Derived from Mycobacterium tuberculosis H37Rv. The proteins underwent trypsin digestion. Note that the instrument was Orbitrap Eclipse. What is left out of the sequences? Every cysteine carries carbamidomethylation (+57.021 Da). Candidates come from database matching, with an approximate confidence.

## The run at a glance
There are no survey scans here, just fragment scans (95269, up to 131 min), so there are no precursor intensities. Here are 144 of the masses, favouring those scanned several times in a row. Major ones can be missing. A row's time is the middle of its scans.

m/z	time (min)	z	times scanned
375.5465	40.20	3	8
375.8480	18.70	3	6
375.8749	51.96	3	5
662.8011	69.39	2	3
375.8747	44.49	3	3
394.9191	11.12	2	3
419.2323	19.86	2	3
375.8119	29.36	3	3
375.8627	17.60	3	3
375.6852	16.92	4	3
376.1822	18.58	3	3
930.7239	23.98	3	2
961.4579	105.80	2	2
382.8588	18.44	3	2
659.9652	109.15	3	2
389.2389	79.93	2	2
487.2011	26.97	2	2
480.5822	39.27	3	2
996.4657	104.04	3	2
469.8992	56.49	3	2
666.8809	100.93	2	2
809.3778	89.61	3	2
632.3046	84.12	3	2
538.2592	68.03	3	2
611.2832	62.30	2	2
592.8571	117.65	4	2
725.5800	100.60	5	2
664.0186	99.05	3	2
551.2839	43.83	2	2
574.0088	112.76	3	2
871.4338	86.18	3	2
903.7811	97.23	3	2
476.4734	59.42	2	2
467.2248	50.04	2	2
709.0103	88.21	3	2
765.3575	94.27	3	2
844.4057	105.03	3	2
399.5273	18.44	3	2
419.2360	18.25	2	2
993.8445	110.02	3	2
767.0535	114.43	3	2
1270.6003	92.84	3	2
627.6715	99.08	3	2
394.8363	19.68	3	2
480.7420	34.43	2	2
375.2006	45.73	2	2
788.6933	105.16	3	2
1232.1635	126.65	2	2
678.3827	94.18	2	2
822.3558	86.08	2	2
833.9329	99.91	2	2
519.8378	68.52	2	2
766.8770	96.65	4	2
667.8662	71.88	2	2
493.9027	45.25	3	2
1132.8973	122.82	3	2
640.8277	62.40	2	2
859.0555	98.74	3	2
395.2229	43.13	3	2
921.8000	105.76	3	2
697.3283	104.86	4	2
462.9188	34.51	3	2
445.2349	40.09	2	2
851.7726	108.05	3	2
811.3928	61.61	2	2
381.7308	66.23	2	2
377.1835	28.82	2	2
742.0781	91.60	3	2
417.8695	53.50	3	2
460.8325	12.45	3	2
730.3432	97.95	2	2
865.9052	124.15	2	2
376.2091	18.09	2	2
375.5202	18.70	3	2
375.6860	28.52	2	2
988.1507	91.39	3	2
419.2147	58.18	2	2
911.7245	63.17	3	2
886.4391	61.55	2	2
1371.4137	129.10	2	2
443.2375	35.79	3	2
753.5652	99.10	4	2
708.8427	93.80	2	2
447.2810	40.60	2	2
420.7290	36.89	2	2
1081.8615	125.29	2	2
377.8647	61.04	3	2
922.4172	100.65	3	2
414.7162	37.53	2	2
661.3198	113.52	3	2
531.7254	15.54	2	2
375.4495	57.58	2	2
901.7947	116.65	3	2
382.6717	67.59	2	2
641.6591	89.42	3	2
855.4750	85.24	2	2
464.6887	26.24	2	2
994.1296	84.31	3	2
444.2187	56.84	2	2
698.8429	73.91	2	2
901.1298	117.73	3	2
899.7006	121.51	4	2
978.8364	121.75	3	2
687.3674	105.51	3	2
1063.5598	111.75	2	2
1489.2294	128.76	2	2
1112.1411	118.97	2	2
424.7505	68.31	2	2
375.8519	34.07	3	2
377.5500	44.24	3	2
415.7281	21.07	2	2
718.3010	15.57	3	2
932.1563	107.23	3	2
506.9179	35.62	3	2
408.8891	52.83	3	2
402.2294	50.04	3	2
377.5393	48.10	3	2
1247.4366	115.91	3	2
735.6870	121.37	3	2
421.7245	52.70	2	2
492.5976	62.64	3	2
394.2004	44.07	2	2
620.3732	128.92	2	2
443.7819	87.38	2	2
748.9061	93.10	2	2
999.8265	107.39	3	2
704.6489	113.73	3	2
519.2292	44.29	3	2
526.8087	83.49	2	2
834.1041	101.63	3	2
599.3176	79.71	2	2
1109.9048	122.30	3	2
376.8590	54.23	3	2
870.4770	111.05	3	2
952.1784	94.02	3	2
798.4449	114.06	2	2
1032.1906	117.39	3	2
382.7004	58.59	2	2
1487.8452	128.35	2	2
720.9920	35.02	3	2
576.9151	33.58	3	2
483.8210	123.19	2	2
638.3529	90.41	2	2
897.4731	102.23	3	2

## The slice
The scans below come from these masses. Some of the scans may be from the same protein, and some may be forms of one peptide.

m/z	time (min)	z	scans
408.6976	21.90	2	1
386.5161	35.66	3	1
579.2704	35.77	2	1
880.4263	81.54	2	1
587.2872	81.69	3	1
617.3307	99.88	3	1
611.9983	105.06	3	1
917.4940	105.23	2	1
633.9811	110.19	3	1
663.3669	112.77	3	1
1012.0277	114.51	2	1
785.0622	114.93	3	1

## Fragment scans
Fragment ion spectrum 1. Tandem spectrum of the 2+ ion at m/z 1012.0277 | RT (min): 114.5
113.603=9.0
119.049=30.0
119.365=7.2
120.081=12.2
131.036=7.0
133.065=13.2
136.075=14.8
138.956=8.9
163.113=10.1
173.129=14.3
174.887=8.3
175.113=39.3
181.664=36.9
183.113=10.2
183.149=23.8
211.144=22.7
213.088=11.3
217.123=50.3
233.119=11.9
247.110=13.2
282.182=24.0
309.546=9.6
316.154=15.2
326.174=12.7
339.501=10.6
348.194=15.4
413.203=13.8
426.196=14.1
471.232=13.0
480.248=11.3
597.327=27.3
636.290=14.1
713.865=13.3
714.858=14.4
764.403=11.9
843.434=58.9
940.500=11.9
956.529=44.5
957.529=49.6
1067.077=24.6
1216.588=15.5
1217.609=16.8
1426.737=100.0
Potential peptides:
1) TVDPLAPLMELPGVAAASDR, highly likely
From: Fido domain-containing protein (Rv3662c, I6YCP7)
Marked peaks:
843.43	y9
956.53	y10
1216.59	y12
1426.74	y14
713.87	y14(2+)
316.15	b3
413.20	b4
597.33	b6
183.11	b2-H2O
173.13	a2
282.18	internal PLA
326.17	internal DPL
957.53	y10+i

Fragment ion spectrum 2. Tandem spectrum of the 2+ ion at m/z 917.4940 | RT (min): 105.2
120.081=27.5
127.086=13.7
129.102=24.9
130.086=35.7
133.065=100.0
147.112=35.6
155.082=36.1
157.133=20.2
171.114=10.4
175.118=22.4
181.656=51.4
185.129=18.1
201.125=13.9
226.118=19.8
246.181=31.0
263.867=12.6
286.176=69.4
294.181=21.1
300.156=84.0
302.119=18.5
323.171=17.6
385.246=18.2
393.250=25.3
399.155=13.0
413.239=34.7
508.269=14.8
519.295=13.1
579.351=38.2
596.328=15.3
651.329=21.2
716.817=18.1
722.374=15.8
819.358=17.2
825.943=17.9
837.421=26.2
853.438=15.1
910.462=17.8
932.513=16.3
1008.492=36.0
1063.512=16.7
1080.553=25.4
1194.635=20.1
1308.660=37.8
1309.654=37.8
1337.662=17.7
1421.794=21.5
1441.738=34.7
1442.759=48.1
Potential peptides:
1) ALDLLDISRPTMDFVK, almost certain
From: Putative acetolactate synthase large subunit IlvX (ilvX, O53554)
Marked peaks:
147.11	y1
246.18	y2
393.25	y3
837.42	y7
1080.55	y9
1308.66	y11
185.13	b2
300.16	b3
413.24	b4
1441.74	b13
129.10	y1-H2O
130.09	y1-NH3
1063.51	y9-NH3
157.13	a2
385.25	a4
120.08	imm(F)
1309.65	y11+i

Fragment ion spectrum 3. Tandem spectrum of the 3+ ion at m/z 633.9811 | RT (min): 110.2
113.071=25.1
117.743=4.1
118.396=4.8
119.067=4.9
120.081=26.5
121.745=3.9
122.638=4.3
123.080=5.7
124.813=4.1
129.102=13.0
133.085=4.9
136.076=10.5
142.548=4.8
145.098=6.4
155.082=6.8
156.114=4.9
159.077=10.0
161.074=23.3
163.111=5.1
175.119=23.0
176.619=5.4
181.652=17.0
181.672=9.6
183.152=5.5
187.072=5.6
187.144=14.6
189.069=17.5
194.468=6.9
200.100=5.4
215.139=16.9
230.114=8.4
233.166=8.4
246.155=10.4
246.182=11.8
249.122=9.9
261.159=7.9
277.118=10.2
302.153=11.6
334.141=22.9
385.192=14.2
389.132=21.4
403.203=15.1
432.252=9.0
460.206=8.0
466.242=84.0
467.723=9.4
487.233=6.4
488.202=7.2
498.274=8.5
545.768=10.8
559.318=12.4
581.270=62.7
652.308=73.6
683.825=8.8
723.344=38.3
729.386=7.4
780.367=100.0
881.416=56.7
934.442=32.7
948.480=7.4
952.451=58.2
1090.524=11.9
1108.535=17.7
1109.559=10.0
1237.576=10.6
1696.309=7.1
Potential peptides:
1) GMLTLFEGVATGAADGYAR, almost certain
From: Putative acetolactate synthase large subunit IlvX (ilvX, O53554)
Marked peaks:
175.12	y1
246.16	y2
466.24	y4
581.27	y5
652.31	y6
723.34	y7
780.37	y8
881.42	y9
952.45	y10
1108.54	y12
1237.58	y13
189.07	b2
302.15	b3
403.20	b4
948.48	b9
934.44	y10-H2O
467.72	y10-H2O(2+)
1090.52	y12-H2O
545.77	y12-H2O(2+)
683.83	y14-H2O(2+)
385.19	b4-H2O
498.27	b5-H2O
161.07	a2
159.08	internal TG
187.07	internal EG
187.14	internal LT-CO
215.14	internal LT
230.11	internal ATG
233.17	internal LF-CO
249.12	internal FE-CO
261.16	internal LF
277.12	internal FE
334.14	internal FEG
120.08	imm(F)
136.08	imm(Y)

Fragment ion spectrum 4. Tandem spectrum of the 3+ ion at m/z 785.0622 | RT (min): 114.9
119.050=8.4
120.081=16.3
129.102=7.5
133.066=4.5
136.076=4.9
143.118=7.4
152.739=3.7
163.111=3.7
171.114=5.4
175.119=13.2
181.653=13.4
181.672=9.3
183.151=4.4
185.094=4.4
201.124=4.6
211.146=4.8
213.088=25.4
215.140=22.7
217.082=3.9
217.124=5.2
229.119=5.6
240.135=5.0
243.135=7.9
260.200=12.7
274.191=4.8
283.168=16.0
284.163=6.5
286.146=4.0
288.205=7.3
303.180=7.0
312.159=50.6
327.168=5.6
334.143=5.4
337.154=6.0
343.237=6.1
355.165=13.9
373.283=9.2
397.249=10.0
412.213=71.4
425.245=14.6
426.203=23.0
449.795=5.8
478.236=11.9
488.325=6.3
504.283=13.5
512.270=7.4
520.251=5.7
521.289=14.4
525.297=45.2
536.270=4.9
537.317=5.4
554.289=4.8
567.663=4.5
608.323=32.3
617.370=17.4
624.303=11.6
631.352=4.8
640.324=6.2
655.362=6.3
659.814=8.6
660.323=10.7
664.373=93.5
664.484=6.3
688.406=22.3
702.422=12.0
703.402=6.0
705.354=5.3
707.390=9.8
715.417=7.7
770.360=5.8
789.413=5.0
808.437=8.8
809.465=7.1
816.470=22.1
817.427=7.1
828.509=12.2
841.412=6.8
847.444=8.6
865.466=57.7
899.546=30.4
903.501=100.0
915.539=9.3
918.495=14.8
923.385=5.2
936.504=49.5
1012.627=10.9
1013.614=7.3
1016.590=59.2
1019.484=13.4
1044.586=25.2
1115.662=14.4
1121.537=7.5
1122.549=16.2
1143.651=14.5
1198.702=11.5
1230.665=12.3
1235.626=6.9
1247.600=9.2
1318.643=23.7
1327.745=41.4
Potential peptides:
1) KYDAPLESDIDAVAGTVSGW(+3.99)VR, highly likely
From: Putative acetolactate synthase large subunit IlvX (ilvX, O53554)
Marked peaks:
175.12	y1
274.19	y2
521.29	y4
608.32	y5
707.39	y6
808.44	y7
865.47	y8
936.50	y9
478.24	b4
817.43	b7
1019.48	b9
1247.60	b11
624.30	b11(2+)
1318.64	b12
659.81	b12(2+)
847.44	y8-H2O
918.50	y9-H2O
136.08	imm(Y)

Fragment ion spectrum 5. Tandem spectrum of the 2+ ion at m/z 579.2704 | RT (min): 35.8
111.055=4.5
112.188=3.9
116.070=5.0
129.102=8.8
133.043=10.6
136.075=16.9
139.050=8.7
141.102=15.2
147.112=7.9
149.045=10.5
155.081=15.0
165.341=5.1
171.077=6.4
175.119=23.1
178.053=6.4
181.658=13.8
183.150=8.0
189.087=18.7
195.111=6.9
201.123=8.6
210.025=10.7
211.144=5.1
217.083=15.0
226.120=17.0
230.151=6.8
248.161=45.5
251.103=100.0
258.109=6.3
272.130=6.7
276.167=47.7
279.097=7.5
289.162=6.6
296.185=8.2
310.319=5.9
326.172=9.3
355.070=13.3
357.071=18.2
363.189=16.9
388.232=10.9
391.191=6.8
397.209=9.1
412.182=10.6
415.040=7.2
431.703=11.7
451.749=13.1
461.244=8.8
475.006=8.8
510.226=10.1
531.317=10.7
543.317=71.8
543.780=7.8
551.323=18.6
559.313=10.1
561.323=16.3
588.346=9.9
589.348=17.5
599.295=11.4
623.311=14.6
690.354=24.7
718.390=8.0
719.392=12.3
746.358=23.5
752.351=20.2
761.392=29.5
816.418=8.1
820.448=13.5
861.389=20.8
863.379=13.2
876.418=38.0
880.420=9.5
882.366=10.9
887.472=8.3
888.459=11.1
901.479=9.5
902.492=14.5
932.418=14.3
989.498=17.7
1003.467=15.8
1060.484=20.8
Potential peptides:
1) PGAADFAHDTR, highly likely
Marked peaks:
175.12	y1
276.17	y2
391.19	y3
599.30	y5
746.36	y6
861.39	y7
932.42	y8
1003.47	y9
1060.48	y10
155.08	b2
226.12	b3
412.18	b5
882.37	b9
258.11	internal AAD

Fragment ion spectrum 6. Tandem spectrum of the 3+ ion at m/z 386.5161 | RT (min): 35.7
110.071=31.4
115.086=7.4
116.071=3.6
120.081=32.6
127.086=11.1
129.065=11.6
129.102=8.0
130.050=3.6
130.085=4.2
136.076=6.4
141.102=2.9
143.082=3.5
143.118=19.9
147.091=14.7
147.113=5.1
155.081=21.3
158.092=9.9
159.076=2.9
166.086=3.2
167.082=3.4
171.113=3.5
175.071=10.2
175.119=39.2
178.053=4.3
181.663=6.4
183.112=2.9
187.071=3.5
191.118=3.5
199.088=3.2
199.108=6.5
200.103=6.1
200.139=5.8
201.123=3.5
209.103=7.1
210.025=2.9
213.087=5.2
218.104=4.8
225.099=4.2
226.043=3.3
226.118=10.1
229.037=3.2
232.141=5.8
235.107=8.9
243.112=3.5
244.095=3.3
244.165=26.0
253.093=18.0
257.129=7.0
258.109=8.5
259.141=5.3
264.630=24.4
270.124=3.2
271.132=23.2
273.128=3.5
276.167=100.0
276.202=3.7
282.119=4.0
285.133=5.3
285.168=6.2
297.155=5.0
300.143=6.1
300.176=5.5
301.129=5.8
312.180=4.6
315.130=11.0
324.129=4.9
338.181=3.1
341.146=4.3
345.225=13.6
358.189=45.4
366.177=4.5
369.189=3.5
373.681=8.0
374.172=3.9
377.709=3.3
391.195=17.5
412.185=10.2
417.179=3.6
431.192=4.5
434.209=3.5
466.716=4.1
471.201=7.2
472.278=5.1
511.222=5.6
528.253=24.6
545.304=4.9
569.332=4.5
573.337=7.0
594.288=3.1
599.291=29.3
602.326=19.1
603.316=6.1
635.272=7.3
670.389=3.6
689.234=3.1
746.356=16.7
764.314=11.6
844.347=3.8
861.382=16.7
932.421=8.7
Same neutral mass as scan 5, in a different charge state and at about the same time. The peaks in common include scan 5's b5, y1, y2, y3, y5, y6, y7 and y8.
Potential peptides:
1) PGAADFAHDTR, highly likely
Marked peaks:
175.12	y1
276.17	y2
391.20	y3
528.25	y4
264.63	y4(2+)
599.29	y5
300.14	y5(2+)
746.36	y6
373.68	y6(2+)
861.38	y7
431.19	y7(2+)
932.42	y8
466.72	y8(2+)
155.08	b2
226.12	b3
297.16	b4
412.19	b5
158.09	y1-NH3
259.14	y2-NH3
374.17	y3-NH3
511.22	y4-NH3
844.35	y7-NH3
127.09	a2
115.09	internal AA-CO
129.07	internal GA
143.08	internal AA
159.08	internal AD-CO
187.07	internal AD
200.10	internal GAA
209.10	internal AH
225.10	internal HD-CO
253.09	internal HD
258.11	internal AAD
315.13	internal GAAD
324.13	internal AHD
471.20	internal DFAH
110.07	imm(H)
120.08	imm(F)

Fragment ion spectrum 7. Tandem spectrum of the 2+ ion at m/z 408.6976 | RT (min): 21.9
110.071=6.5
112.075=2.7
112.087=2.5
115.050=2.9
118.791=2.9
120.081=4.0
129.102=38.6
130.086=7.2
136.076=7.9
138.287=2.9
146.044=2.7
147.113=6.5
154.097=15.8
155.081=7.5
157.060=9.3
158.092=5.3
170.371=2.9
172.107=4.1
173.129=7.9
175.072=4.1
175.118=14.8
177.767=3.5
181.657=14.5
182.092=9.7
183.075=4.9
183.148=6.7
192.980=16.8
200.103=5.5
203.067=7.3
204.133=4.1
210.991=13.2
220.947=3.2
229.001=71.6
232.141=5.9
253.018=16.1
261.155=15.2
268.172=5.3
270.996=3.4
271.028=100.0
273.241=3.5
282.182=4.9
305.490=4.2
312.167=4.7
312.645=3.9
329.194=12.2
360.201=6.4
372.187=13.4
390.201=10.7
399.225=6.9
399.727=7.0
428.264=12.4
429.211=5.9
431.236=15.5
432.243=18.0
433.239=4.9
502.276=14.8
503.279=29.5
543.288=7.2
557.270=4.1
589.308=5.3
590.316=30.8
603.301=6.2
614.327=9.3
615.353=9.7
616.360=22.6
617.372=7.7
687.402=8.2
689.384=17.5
Potential peptides:
1) SDADVGPR, highly likely
From: Fido domain-containing protein (Rv3662c, I6YCP7)
Marked peaks:
175.12	y1
329.19	y3
428.26	y4
543.29	y5
614.33	y6
203.07	b2
158.09	y1-NH3
312.17	y3-NH3
175.07	a2
112.09	imm(R-NH3)
Further peaks fit a co-eluting peptide: KVSIEGGK, charge 2, m/z 409.24; its peaks: y1 147.11, y2 204.13, y3 261.16, y4 390.20, y6 590.32, y7 689.38

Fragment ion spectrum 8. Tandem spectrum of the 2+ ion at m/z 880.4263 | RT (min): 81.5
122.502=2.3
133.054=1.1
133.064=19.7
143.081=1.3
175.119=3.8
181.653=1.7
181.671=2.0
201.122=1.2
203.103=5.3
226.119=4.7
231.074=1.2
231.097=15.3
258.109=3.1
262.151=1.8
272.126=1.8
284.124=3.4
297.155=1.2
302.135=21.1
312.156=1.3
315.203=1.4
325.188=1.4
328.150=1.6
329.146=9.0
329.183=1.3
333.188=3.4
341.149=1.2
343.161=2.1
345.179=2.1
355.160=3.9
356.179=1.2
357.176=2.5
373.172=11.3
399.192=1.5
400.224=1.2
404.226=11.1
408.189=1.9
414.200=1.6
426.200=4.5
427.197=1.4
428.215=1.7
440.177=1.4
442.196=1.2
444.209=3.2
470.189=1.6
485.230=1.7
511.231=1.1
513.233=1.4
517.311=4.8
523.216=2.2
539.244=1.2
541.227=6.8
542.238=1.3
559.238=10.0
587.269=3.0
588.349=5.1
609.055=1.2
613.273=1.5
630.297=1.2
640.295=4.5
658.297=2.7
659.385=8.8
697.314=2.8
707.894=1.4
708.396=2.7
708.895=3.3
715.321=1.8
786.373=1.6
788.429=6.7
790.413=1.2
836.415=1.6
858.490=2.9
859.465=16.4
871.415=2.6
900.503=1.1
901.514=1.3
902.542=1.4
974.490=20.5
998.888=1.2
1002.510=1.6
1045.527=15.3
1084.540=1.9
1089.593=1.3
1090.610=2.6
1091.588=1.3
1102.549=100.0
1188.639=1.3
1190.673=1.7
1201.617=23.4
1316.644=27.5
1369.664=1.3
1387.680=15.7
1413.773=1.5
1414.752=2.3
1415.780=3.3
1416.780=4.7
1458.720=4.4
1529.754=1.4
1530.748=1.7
Potential peptides:
1) TEAAADVGADAEAAIAASR, almost certain
From: Putative acetolactate synthase large subunit IlvX (ilvX, O53554)
Marked peaks:
175.12	y1
262.15	y2
333.19	y3
404.23	y4
517.31	y5
588.35	y6
659.39	y7
788.43	y8
859.47	y9
974.49	y10
1045.53	y11
1102.55	y12
1201.62	y13
1316.64	y14
1387.68	y15
1458.72	y16
1529.75	y17
231.10	b2
302.14	b3
373.17	b4
444.21	b5
559.24	b6
715.32	b8
1084.54	y12-H2O
1369.66	y15-H2O
284.12	b3-H2O
355.16	b4-H2O
426.20	b5-H2O
541.23	b6-H2O
640.30	b7-H2O
697.31	b8-H2O
203.10	a2
345.18	a4
871.42	prec-H2O(2+)
143.08	internal AA
258.11	internal AAD
272.13	internal EAA
329.15	internal AAAD
343.16	internal EAAA
357.18	internal AADV
1530.75	y17+i

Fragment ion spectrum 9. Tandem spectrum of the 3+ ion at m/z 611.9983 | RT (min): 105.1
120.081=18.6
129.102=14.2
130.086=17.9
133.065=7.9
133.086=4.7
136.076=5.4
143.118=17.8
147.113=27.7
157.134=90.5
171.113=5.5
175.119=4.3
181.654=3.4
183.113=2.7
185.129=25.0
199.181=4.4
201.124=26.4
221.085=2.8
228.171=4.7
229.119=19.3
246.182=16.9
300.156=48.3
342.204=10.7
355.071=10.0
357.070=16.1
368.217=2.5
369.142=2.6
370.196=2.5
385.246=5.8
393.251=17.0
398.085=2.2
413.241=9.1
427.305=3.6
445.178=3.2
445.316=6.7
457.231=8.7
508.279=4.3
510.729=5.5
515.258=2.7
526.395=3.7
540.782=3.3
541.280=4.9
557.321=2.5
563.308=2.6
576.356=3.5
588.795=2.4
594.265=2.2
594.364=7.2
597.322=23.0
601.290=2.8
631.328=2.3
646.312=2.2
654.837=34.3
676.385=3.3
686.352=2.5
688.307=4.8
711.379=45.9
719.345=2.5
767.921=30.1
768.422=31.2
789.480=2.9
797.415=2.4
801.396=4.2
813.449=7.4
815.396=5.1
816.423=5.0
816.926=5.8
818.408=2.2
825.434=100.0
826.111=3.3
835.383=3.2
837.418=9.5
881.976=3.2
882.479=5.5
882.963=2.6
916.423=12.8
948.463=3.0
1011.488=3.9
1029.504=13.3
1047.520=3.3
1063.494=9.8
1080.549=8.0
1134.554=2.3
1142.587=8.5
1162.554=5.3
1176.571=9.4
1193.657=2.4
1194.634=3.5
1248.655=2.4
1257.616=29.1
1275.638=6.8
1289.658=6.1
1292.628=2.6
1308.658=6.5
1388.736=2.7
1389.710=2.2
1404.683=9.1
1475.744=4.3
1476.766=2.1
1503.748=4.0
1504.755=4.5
Same neutral mass as scan 2, in a different charge state and at about the same time. Recurring here: that scan's b3, b4, y1, y2, y3, y7, y9 and y11.
Potential peptides:
1) ALDLLDISRPTMDFVK, almost certain
From: Putative acetolactate synthase large subunit IlvX (ilvX, O53554)
Marked peaks:
147.11	y1
246.18	y2
393.25	y3
508.28	y4
837.42	y7
1080.55	y9
540.78	y9(2+)
597.32	y10(2+)
1308.66	y11
654.84	y11(2+)
711.38	y12(2+)
767.92	y13(2+)
825.43	y14(2+)
881.98	y15(2+)
185.13	b2
300.16	b3
413.24	b4
129.10	y1-H2O
130.09	y1-NH3
228.17	y2-H2O
816.42	y14-H2O(2+)
816.93	y14-NH3(2+)
157.13	a2
385.25	a4
183.11	internal IS-H2O
201.12	internal IS
229.12	internal LD
342.20	internal LDL
445.18	internal PTMD
457.23	internal DLLD
120.08	imm(F)
768.42	y13(2+)+i
882.48	y15(2+)+i

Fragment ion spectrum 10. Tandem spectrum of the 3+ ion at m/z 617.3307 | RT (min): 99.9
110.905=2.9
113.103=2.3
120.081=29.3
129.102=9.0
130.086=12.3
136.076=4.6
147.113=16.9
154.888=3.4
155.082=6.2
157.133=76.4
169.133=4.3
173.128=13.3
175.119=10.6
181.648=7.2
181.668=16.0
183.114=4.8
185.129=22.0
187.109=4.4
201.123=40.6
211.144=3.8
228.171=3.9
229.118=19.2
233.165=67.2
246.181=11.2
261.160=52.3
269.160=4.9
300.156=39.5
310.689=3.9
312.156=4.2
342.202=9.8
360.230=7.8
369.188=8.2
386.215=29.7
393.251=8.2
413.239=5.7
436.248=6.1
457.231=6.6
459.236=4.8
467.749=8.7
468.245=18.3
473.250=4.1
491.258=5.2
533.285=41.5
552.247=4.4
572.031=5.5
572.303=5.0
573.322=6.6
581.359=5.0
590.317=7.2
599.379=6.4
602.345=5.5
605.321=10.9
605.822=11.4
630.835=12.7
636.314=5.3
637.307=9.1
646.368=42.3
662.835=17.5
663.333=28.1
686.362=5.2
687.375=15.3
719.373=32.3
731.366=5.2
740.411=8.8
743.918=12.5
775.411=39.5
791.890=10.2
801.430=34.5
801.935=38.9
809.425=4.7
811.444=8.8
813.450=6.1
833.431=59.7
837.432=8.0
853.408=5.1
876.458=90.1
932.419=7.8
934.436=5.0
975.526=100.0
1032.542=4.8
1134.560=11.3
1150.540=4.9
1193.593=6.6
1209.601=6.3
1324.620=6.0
Compared with scan 2, this peptide measures about 16.00 Da heavier. Shared peaks include scan 2's b2, b3, b4, y1, y2 and y3. Shifted by that mass: scan 2's y7 to 853.41.
Potential peptides:
1) ALDLLDISRPTM(+15.99)DFVK, almost certain
From: Putative acetolactate synthase large subunit IlvX (ilvX, O53554)
Marked peaks:
147.11	y1
246.18	y2
393.25	y3
853.41	y7
605.32	y10(2+)
662.84	y11(2+)
719.37	y12(2+)
833.43	y14(2+)
185.13	b2
300.16	b3
413.24	b4
129.10	y1-H2O
130.09	y1-NH3
228.17	y2-H2O
637.31	y5-H2O
1032.54	y9-CH4SO
573.32	y10-CH4SO(2+)
630.84	y11-CH4SO(2+)
687.38	y12-CH4SO(2+)
801.43	y14-CH4SO(2+)
157.13	a2
342.20	internal LDL
457.23	internal DLLD
120.08	imm(F)
605.82	y10(2+)+i
663.33	y11(2+)+i
801.94	y14-CH4SO(2+)+i

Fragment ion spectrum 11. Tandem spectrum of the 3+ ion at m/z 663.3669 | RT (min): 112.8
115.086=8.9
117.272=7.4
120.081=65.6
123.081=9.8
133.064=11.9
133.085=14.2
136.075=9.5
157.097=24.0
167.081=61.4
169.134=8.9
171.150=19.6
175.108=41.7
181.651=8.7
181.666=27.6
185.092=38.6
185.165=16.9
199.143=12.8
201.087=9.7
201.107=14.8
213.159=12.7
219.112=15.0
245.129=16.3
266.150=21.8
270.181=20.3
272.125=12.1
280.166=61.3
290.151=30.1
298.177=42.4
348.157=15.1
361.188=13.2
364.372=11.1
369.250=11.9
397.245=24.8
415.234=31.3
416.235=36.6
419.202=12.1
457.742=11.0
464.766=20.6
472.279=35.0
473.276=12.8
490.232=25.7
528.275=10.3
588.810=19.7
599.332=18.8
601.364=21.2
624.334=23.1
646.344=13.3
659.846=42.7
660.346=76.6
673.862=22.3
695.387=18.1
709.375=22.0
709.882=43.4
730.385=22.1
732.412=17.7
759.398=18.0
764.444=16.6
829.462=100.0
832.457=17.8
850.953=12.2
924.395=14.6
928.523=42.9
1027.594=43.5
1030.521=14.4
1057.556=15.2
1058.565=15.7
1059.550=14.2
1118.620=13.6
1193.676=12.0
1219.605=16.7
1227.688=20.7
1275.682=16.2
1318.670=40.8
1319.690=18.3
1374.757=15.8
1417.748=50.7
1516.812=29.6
Potential peptides:
1) AAFAEPGPHLIDVVVPSLVG, highly likely
From: Putative acetolactate synthase large subunit IlvX (ilvX, O53554)
Marked peaks:
175.11	y2
472.28	y5
290.15	b3
361.19	b4
490.23	b5
1219.61	b12
1318.67	b13
659.85	b13(2+)
1417.75	b14
709.38	b14(2+)
1516.81	b15
850.95	b17(2+)
157.10	y2-H2O
270.18	y3-H2O
115.09	a2
280.17	internal PSL-H2O
298.18	internal PSL
348.16	internal FAE
397.25	internal VPSL
120.08	imm(F)

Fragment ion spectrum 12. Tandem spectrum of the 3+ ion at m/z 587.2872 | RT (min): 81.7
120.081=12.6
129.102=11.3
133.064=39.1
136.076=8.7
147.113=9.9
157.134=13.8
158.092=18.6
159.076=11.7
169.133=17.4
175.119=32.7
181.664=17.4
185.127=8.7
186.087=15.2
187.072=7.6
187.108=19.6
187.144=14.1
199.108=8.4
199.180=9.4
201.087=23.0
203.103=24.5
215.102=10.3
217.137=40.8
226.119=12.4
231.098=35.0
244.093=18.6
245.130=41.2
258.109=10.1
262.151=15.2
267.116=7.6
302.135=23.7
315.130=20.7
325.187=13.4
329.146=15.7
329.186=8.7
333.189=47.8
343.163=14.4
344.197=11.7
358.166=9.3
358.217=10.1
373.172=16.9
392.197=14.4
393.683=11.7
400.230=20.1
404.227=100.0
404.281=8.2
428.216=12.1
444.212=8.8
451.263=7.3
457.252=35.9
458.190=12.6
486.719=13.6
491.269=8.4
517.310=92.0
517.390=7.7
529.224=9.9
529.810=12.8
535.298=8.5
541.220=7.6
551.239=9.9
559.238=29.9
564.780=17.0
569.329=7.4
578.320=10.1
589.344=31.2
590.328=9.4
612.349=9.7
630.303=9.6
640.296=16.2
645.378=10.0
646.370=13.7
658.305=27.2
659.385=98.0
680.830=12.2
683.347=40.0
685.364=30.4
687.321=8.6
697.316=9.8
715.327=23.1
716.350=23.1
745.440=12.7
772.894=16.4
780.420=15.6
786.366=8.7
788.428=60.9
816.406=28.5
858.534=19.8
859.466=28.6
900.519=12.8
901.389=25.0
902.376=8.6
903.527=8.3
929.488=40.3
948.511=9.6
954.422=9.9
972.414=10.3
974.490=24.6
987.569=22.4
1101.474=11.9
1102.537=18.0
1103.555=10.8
The same neutral mass as scan 8, in a different charge state and at about the same time. Shared peaks include that scan's y2, y3, y4, y5, y7, y8, y9 and y10.
Potential peptides:
1) TEAAADVGADAEAAIAASR, almost certain
From: Putative acetolactate synthase large subunit IlvX (ilvX, O53554)
Marked peaks:
175.12	y1
262.15	y2
333.19	y3
404.23	y4
517.31	y5
659.39	y7
788.43	y8
859.47	y9
974.49	y10
231.10	b2
302.14	b3
373.17	b4
444.21	b5
559.24	b6
658.31	b7
715.33	b8
786.37	b9
901.39	b10
1101.47	b12
158.09	y1-NH3
541.22	b6-H2O
640.30	b7-H2O
697.32	b8-H2O
954.42	b11-H2O
203.10	a2
157.13	internal AI-CO
159.08	internal AS
185.13	internal AI
187.07	internal AD
187.11	internal DV-CO
201.09	internal EA
215.10	internal DV
244.09	internal GAD
258.11	internal AAD
315.13	internal GADA
329.15	internal AAAD
343.16	internal EAAA

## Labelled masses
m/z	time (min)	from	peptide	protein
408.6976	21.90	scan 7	SDADVGPR	Fido domain-containing protein (I6YCP7)
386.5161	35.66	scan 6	PGAADFAHDTR	-
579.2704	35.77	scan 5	PGAADFAHDTR	-
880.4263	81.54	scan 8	TEAAADVGADAEAAIAASR	ilvX
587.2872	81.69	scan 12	TEAAADVGADAEAAIAASR	ilvX
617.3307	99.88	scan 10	ALDLLDISRPTM(+15.99)DFVK	ilvX
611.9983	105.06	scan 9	ALDLLDISRPTMDFVK	ilvX
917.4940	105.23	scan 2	ALDLLDISRPTMDFVK	ilvX
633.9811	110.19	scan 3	GMLTLFEGVATGAADGYAR	ilvX
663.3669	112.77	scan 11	AAFAEPGPHLIDVVVPSLVG	ilvX
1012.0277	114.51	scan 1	TVDPLAPLMELPGVAAASDR	Fido domain-containing protein (I6YCP7)
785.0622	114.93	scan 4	KYDAPLESDIDAVAGTVSGW(+3.99)VR	ilvX

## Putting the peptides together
- Scans 1 and 7: 2 peptides of Fido domain-containing protein (Rv3662c, I6YCP7). These scans cover residues 2-21 and 133-140 of its 256 residues.
- Scans 2, 3, 4, 8, 9, 10, 11 and 12: 5 peptides of Putative acetolactate synthase large subunit IlvX (ilvX, O53554). These scans cover residues 42-60, 106-127, 129-147, 457-472 and 496-515 of its 515 residues.